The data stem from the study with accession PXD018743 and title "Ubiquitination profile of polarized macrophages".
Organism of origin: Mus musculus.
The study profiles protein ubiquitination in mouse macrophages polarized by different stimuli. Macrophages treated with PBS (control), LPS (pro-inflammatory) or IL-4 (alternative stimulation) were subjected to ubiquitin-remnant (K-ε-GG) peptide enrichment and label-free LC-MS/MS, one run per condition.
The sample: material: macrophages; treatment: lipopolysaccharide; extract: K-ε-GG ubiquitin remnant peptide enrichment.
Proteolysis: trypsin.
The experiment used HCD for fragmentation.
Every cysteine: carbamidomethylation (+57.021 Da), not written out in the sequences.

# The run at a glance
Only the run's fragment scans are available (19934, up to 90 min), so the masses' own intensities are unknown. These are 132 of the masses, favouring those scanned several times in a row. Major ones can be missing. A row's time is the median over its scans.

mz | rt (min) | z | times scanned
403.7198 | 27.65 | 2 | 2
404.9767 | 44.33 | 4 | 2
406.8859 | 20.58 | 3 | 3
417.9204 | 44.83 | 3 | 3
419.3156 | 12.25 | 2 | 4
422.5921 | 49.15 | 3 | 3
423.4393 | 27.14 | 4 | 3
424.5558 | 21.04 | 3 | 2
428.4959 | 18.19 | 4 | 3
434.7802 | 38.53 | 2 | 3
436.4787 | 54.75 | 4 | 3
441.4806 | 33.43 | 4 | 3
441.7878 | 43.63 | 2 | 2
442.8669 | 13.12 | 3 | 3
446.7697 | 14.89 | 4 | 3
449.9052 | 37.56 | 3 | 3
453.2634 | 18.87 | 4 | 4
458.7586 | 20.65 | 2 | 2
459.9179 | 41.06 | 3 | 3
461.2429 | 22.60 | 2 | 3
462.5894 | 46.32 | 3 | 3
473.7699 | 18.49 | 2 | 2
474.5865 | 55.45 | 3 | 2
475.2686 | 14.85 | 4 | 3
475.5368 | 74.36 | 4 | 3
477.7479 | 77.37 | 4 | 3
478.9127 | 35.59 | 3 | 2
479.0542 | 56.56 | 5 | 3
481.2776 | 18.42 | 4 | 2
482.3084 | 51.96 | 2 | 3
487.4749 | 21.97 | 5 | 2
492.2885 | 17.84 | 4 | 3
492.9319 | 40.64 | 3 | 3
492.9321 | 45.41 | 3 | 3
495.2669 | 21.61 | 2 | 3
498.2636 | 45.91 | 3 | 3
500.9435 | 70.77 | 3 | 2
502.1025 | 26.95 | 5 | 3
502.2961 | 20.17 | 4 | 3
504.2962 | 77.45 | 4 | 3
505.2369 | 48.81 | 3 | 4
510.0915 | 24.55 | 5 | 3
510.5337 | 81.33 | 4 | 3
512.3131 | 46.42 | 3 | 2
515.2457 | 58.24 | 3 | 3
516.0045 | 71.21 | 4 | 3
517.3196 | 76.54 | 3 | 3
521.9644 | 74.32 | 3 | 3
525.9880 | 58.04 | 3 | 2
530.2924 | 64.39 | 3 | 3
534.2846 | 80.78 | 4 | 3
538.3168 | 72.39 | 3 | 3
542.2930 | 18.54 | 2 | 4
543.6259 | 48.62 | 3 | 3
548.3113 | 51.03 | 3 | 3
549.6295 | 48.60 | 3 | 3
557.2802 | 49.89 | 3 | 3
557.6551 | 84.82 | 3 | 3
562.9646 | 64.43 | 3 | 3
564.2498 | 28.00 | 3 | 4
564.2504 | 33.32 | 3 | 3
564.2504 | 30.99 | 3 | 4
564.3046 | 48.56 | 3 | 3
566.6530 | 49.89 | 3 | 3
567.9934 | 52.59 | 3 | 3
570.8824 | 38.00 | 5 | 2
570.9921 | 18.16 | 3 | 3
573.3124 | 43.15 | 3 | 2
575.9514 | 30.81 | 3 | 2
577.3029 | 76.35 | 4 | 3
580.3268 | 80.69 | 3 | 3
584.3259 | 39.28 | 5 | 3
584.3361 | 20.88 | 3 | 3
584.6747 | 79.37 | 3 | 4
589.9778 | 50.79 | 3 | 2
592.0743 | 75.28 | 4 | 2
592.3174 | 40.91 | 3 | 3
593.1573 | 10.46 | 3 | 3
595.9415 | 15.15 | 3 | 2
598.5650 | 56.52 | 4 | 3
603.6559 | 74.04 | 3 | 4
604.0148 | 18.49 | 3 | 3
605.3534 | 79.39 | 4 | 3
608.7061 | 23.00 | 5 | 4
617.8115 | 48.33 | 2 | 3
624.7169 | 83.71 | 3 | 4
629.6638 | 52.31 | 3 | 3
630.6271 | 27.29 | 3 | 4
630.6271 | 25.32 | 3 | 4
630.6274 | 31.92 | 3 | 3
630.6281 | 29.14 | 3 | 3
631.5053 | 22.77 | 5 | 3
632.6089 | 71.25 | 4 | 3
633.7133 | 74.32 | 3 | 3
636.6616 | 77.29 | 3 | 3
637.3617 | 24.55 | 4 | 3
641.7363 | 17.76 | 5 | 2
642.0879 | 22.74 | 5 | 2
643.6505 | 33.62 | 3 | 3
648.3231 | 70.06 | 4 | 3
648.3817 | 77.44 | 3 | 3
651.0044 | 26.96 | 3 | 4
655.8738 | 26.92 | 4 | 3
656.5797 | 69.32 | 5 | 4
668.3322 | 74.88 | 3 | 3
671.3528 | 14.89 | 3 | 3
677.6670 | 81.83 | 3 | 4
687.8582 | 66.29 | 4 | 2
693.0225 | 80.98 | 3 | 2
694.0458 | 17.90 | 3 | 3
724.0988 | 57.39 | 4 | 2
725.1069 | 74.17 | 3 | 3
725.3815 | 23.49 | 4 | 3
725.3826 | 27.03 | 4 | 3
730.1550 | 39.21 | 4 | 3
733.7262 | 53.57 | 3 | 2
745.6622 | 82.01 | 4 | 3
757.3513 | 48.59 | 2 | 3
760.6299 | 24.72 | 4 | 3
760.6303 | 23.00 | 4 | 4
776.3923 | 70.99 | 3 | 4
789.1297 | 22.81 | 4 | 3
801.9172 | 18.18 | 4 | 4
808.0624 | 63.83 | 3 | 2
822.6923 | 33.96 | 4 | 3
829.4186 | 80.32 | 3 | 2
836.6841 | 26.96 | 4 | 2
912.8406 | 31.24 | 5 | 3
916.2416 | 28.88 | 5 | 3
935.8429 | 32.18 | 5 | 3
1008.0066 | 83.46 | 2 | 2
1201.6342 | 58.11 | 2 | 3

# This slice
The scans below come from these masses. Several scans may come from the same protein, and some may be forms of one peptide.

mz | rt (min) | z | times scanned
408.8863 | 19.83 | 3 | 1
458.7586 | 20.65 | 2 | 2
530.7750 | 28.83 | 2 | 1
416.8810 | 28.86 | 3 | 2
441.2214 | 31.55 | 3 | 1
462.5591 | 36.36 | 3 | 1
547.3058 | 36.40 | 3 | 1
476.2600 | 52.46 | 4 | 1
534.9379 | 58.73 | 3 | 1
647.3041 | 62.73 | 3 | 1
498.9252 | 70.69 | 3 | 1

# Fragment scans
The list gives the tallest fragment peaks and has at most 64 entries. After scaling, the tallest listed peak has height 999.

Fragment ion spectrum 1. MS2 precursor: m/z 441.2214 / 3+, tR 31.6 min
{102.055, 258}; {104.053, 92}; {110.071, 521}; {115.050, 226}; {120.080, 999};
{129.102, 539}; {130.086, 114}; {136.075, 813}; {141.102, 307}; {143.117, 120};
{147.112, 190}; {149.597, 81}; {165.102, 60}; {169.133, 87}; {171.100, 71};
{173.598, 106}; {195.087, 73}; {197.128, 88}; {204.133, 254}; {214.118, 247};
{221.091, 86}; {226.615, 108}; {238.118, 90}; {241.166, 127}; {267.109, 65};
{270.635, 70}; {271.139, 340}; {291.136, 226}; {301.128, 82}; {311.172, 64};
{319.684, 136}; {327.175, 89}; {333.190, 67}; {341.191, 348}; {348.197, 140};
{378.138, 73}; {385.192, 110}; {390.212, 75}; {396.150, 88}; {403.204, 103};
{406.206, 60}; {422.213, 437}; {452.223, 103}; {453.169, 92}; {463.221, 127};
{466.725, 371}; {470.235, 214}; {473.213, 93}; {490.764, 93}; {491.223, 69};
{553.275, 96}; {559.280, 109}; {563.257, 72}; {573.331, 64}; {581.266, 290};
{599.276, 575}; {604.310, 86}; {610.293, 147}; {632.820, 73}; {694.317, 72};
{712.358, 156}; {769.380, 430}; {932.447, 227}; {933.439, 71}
Proposed sequence: FK(gg)YGIEEHGK
Assignment confidence: very high, 99%
Identified fragments: 102.055: imm. E, 110.071: imm. H, 120.080: imm. F, 129.102: y(1)-H2O, 130.086: y(1)-NH3, 136.075: imm. Y, 147.112: y(1), 171.100: y(3) 2+, 195.087: int HG, 204.133: y(2), 221.091: int YG, 226.615: y(4)-H2O 2+, 267.109: int EH, 291.136: y(5)-H2O 2+, 341.191: y(3), 378.138: int EEH-H2O, 385.192: y(7) 2+, 390.212: b(2), 396.150: int EEH, 406.206: int K(gg)Y, 452.223: y(4)-H2O, 453.169: int EEHG, 466.725: y(8) 2+, 470.235: y(4), 553.275: b(3), 581.266: y(5)-H2O, 599.276: y(5), 610.293: b(4), 712.358: y(6), 769.380: y(7), 932.447: y(8)

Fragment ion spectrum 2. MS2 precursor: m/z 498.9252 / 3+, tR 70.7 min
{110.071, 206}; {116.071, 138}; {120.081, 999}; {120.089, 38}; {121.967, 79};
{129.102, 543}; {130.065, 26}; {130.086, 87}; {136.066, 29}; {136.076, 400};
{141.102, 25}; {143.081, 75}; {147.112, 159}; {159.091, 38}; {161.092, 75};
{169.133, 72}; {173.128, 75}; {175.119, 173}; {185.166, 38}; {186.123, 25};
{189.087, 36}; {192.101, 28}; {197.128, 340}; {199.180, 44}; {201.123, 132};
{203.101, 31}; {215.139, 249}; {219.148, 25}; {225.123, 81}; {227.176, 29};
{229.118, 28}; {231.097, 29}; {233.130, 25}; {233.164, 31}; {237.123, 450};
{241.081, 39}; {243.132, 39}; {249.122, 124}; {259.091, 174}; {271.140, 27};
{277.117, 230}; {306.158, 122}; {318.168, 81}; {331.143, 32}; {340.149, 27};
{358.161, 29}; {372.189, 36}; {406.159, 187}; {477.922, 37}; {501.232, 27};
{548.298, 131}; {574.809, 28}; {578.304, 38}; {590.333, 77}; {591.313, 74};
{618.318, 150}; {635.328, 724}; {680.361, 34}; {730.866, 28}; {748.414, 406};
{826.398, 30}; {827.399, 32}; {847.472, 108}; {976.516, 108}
Proposed sequence: ELFEEVISK(gg)MR
Assignment confidence: very high, 99%
Identified fragments: 120.081: imm. F, 173.128: int IS-CO, 175.119: y(1), 201.123: int IS, 215.139: a(2), 225.123: b(2)-H2O, 229.118: int EV, 231.097: int EE-CO, 241.081: int EE-H2O, 243.132: b(2), 249.122: int FE-CO, 259.091: int EE, 277.117: int FE, 306.158: y(2), 318.168: y(4) 2+, 340.149: int EEV-H2O, 358.161: int EEV, 372.189: b(3)-H2O, 406.159: int FEE, 501.232: b(4)-H2O, 548.298: y(3), 618.318: y(9)-NH3 2+, 635.328: y(4), 748.414: y(5), 847.472: y(6), 976.516: y(7)

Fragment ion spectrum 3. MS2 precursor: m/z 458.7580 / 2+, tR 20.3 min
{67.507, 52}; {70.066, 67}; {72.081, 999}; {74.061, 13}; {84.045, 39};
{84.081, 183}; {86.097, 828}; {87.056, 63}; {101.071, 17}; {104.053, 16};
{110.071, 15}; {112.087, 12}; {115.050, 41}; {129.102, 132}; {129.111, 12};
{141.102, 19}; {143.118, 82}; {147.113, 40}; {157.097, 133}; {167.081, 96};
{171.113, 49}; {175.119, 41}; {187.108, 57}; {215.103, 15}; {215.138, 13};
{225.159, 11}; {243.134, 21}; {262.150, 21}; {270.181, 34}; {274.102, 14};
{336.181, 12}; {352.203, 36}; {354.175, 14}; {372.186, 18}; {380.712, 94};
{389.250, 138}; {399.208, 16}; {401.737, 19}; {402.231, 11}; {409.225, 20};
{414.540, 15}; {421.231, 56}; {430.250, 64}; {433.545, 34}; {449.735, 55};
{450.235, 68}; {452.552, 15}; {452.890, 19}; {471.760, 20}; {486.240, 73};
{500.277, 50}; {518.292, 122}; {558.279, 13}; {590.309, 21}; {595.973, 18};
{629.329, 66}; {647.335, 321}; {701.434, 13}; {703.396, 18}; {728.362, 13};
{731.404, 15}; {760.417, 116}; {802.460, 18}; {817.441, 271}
Proposed sequence: VGIEEK(gg)K
Assignment confidence: very high, 99%
Identified fragments: 72.081: imm. V, 84.045: imm. E-H2O, 84.081: imm. K-NH3, 86.097: imm. L/I, 129.102: a(2), 143.118: int GI-CO, 147.113: y(1), 157.097: b(2), 171.113: int GI, 215.138: int IE-CO, 243.134: int IE, 270.181: b(3), 354.175: int EK(gg)-H2O, 372.186: int EK(gg), 380.712: y(5) 2+, 389.250: y(2), 409.225: y(6) 2+, 500.277: y(3)-H2O, 518.292: y(3), 629.329: y(4)-H2O, 647.335: y(4), 760.417: y(5), 817.441: y(6)

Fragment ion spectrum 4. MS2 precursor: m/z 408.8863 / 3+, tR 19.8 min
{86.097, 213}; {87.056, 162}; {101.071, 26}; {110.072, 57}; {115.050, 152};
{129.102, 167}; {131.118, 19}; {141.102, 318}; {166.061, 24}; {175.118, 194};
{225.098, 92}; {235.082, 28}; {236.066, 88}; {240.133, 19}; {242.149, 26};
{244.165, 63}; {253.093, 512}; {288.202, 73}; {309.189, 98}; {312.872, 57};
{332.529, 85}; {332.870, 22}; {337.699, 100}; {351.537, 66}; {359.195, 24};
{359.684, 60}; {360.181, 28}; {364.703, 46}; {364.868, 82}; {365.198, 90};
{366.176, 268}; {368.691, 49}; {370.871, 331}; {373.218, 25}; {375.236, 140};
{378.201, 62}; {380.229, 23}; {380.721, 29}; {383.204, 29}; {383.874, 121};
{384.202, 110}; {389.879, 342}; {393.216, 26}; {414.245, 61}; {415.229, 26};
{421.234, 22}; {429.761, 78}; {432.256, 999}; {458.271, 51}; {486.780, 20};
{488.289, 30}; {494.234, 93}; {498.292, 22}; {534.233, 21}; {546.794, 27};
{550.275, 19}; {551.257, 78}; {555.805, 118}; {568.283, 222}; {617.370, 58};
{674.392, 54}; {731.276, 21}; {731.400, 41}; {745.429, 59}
Proposed sequence: DHIQGK(gg)GSIR
Assignment confidence: very high, 99%
Identified fragments: 86.097: imm. L/I, 101.071: imm. Q, 110.072: imm. H, 175.118: y(1), 225.098: a(2), 235.082: b(2)-H2O, 242.149: int IQ, 253.093: b(2), 288.202: y(2), 337.699: y(5) 2+, 366.176: b(3), 375.236: y(3), 414.245: y(4)-H2O, 415.229: y(4)-NH3, 421.234: y(7)-H2O 2+, 432.256: y(4), 486.780: y(8) 2+, 494.234: b(4), 534.233: b(5)-NH3, 546.794: y(9)-NH3 2+, 551.257: b(5), 674.392: y(5)

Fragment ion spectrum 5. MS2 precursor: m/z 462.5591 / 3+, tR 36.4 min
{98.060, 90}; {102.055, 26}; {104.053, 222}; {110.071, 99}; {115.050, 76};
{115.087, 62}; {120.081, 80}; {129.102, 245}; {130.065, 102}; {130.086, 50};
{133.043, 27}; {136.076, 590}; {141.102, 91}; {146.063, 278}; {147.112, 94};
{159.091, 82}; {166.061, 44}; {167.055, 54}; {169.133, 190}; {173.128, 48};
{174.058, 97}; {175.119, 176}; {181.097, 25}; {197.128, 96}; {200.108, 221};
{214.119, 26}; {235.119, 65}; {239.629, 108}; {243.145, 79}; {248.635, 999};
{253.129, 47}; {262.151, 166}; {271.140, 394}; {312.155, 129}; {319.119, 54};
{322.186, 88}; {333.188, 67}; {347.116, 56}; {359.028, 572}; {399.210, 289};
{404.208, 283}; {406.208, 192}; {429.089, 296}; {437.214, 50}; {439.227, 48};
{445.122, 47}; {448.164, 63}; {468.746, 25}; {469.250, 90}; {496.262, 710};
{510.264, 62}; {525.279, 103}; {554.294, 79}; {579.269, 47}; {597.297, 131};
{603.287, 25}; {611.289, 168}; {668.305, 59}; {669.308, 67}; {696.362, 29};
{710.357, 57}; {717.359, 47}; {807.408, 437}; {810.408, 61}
Proposed sequence: (ac)-MYK(gg)PVDPHSR
Assignment confidence: very high, 99%
Identified fragments: 104.053: imm. M, 110.071: imm. H, 136.076: imm. Y, 146.063: a(1), 169.133: int PV-CO, 174.058: b(1), 175.119: y(1), 197.128: int PV, 200.108: y(3) 2+, 235.119: int PH, 239.629: y(4)-H2O 2+, 248.635: y(4) 2+, 262.151: y(2), 312.155: int PVD, 399.210: y(3), 404.208: y(7) 2+, 406.208: int YK(gg), 496.262: y(4), 525.279: y(8) 2+, 554.294: int K(gg)PVD, 611.289: y(5), 710.357: y(6), 807.408: y(7)

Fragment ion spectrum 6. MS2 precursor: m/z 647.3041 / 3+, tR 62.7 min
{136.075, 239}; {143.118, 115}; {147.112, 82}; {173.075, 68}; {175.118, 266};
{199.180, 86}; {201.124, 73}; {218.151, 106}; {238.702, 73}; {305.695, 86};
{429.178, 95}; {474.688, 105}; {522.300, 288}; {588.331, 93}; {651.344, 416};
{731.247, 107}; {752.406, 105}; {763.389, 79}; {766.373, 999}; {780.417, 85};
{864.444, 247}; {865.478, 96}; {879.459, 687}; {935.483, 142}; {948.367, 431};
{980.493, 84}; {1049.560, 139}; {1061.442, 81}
Proposed sequence: CK(gg)ACADAGLLDESFLR
Assignment confidence: high, 90%
Identified fragments: 175.118: y(1), 474.688: b(8) 2+, 522.300: y(4), 651.344: y(5), 766.373: y(6), 879.459: y(7), 948.367: b(8), 1049.560: y(9), 1061.442: b(9)

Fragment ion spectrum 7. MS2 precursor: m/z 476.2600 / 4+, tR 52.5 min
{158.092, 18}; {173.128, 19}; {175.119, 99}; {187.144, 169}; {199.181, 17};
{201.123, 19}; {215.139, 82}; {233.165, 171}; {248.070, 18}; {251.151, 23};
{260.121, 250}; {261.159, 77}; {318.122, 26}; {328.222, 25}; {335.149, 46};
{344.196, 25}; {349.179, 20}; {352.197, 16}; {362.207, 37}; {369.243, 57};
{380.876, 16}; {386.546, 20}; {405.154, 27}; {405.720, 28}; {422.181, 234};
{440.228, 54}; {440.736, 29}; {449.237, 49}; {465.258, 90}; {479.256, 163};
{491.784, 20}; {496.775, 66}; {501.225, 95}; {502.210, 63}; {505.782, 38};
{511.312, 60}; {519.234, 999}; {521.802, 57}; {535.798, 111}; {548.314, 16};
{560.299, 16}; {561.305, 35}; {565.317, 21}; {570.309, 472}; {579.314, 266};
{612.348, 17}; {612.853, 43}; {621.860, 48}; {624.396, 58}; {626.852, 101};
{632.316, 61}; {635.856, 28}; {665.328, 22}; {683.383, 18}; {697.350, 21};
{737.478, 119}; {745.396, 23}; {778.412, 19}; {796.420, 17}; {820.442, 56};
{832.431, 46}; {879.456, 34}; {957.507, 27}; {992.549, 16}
Proposed sequence: FLTLHAHHLSILPSCR
Assignment confidence: very high, 99%
Identified fragments: 158.092: y(1)-NH3, 173.128: int LS-CO, 175.119: y(1), 187.144: int LT-CO, 201.123: int LS, 215.139: int LT, 233.165: a(2), 248.070: int SC, 251.151: int LH, 260.121: y(4) 2+, 261.159: b(2), 318.122: y(2)-NH3, 328.222: int LTL, 335.149: y(2), 344.196: b(3)-H2O, 352.197: int TLH, 362.207: b(3), 386.546: b(10) 3+, 405.154: y(3)-NH3, 422.181: y(3), 479.256: b(8) 2+, 501.225: y(4)-H2O, 502.210: y(4)-NH3, 519.234: y(4), 535.798: b(9) 2+, 570.309: b(10)-H2O 2+, 579.314: b(10) 2+, 612.348: b(5), 626.852: b(11)-H2O 2+, 632.316: y(5), 635.856: b(11) 2+, 683.383: b(6), 745.396: y(6), 820.442: b(7), 832.431: y(7), 957.507: b(8)

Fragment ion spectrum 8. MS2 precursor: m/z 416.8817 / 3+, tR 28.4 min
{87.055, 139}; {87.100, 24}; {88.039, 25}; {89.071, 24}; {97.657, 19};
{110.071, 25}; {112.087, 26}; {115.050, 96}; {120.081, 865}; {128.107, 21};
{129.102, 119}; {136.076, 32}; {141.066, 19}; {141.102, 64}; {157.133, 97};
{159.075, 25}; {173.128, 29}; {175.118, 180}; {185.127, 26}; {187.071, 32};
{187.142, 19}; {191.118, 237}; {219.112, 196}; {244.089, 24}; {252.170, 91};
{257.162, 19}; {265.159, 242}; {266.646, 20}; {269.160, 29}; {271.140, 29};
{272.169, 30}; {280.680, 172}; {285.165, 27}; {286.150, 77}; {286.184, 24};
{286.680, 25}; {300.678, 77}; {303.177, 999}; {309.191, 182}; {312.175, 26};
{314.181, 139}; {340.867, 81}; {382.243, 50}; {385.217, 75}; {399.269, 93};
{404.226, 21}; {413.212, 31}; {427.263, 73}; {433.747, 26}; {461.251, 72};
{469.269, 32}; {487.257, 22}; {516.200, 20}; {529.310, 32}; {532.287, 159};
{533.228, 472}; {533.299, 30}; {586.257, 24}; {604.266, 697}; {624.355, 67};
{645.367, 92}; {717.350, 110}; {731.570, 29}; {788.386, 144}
Proposed sequence: FAK(gg)AIADDQR
Assignment confidence: very high, 99%
Identified fragments: 88.039: imm. D, 112.087: imm. R-NH3, 120.081: imm. F, 157.133: int AI-CO, 159.075: int AD-CO, 175.118: y(1), 185.127: int AI, 187.071: int AD, 191.118: a(2), 219.112: b(2), 266.646: b(4) 2+, 285.165: y(2)-H2O, 286.150: y(2)-NH3, 303.177: y(2), 314.181: b(5)-H2O 2+, 385.217: int AK(gg)A, 427.263: int K(gg)AI, 461.251: b(3), 516.200: y(4)-NH3, 532.287: b(4), 533.228: y(4), 586.257: y(5)-H2O, 604.266: y(5), 645.367: b(5), 717.350: y(6), 788.386: y(7)

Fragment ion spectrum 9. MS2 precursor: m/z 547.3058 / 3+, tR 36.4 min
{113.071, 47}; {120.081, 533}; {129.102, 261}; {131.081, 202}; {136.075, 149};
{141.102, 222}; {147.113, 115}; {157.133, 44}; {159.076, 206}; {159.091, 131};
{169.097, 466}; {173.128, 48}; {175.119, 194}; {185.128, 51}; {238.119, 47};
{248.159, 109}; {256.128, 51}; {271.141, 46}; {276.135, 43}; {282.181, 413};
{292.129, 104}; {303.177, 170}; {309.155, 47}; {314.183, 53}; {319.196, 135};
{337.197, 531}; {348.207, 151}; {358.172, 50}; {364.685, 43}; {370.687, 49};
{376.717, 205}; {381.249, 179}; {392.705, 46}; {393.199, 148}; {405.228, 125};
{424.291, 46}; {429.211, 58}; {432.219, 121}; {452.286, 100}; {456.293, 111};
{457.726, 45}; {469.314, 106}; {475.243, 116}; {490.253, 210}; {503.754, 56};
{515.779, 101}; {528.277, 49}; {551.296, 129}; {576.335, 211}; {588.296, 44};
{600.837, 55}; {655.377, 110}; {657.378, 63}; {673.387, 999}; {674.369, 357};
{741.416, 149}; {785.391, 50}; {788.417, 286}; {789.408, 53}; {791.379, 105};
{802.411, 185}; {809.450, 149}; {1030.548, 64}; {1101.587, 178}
Proposed sequence: ASPALVAK(gg)DPGTVATK
Assignment confidence: very high, 99%
Identified fragments: 129.102: y(1)-H2O, 131.081: a(2), 147.113: y(1), 159.076: b(2), 238.119: b(3)-H2O, 248.159: y(2), 256.128: b(3), 282.181: int PAL, 309.155: b(4)-H2O, 319.196: y(3), 337.197: y(7) 2+, 381.249: int PALV, 429.211: int AK(gg)D, 452.286: int PALVA, 515.779: y(9) 2+, 528.277: int VAK(gg)D, 551.296: y(10) 2+, 576.335: y(6), 600.837: y(11) 2+, 655.377: y(7)-H2O, 657.378: y(12) 2+, 673.387: y(7), 741.416: y(14) 2+, 788.417: y(8), 1030.548: y(9), 1101.587: y(10)

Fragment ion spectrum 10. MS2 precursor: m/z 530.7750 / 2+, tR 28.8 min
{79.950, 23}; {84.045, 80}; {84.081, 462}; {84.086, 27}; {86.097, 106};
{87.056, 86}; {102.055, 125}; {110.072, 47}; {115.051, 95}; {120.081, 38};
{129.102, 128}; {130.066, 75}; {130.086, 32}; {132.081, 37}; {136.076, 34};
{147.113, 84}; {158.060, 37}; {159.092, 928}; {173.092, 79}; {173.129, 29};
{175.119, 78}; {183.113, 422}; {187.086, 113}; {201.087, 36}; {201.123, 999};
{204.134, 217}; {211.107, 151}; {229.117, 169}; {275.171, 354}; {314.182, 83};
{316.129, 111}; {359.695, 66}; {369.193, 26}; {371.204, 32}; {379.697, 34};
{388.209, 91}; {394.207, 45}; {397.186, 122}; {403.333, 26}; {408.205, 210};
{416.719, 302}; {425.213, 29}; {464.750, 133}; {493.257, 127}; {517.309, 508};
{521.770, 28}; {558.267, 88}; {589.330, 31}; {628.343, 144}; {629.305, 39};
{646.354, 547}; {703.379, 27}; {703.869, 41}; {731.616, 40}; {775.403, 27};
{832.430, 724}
Proposed sequence: EVWEK(gg)AGK
Assignment confidence: very high, 99%
Identified fragments: 84.045: imm. E-H2O, 84.081: imm. K-NH3, 102.055: a(1), 129.102: y(1)-H2O, 130.086: y(1)-NH3, 147.113: y(1), 159.092: imm. W, 201.123: a(2), 204.134: y(2), 211.107: b(2)-H2O, 229.117: b(2), 275.171: y(3), 314.182: int K(gg)A, 316.129: int WE, 371.204: int K(gg)AG, 397.186: b(3)-H2O, 408.205: y(6)-NH3 2+, 416.719: y(6) 2+, 517.309: y(4), 521.770: precursor-H2O 2+, 558.267: int WEK(gg), 628.343: y(5)-H2O, 629.305: int WEK(gg)A, 646.354: y(5), 832.430: y(6)

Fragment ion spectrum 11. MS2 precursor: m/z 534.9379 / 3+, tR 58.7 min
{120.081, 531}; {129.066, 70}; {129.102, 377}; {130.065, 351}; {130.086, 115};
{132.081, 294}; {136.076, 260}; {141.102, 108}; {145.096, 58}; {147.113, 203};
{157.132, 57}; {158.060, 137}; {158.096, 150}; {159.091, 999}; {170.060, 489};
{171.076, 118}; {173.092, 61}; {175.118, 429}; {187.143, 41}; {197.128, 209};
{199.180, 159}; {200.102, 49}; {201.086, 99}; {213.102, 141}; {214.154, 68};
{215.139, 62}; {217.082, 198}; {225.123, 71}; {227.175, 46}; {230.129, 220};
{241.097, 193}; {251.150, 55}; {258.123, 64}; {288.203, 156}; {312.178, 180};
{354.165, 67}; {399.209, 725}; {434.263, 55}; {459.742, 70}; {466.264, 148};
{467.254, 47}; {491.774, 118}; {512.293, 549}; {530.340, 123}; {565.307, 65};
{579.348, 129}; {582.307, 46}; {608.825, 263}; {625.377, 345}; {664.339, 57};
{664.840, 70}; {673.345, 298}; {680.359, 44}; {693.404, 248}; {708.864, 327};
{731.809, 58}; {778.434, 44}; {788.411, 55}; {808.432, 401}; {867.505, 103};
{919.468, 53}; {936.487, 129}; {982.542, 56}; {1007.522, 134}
Proposed sequence: WAESFDK(gg)LLSHR
Assignment confidence: very high, 99%
Identified fragments: 120.081: imm. F, 159.091: imm. W, 173.092: int AE-CO, 175.118: y(1), 199.180: int LL-CO, 201.086: int AE, 217.082: int ES, 227.175: int LL, 230.129: a(2), 258.123: b(2), 312.178: y(2), 399.209: y(3), 434.263: y(6) 2+, 491.774: y(7) 2+, 512.293: y(4), 565.307: y(8) 2+, 608.825: y(9) 2+, 625.377: y(5), 664.339: y(10)-H2O 2+, 664.840: y(10)-H2O 2+ M+1, 673.345: y(10) 2+, 708.864: y(11) 2+, 982.542: y(7)

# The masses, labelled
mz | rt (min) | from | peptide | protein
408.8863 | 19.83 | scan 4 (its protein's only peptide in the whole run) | DHIQGK(gg)GSIR | Piezo1 (rests on one peptide)
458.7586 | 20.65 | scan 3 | VGIEEK(gg)K | Ube4b (or a close relative)
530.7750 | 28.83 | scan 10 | EVWEK(gg)AGK | Acadl
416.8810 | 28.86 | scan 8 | FAK(gg)AIADDQR | Ube4b
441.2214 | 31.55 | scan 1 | FK(gg)YGIEEHGK | Gja1
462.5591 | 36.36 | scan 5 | (ac)-MYK(gg)PVDPHSR | Stau1
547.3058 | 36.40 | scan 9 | ASPALVAK(gg)DPGTVATK | Stam
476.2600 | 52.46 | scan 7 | FLTLHAHHLSILPSCR | Ube4b
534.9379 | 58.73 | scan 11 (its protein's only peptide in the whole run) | WAESFDK(gg)LLSHR | Rgs18 (rests on one peptide)
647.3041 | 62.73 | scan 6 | CK(gg)ACADAGLLDESFLR | Ube4b
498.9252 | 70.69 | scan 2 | ELFEEVISK(gg)MR | Ube4b

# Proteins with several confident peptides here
- Scans 2, 3, 6, 7 and 8: 5 peptides of Ubiquitin conjugation factor E4 B (Ube4b, Q9ES00). These scans cover residues 308-314, 630-645, 697-712, 1038-1047 and 1052-1062 of its 1173 residues. 1 of the peptides could also come from a close relative.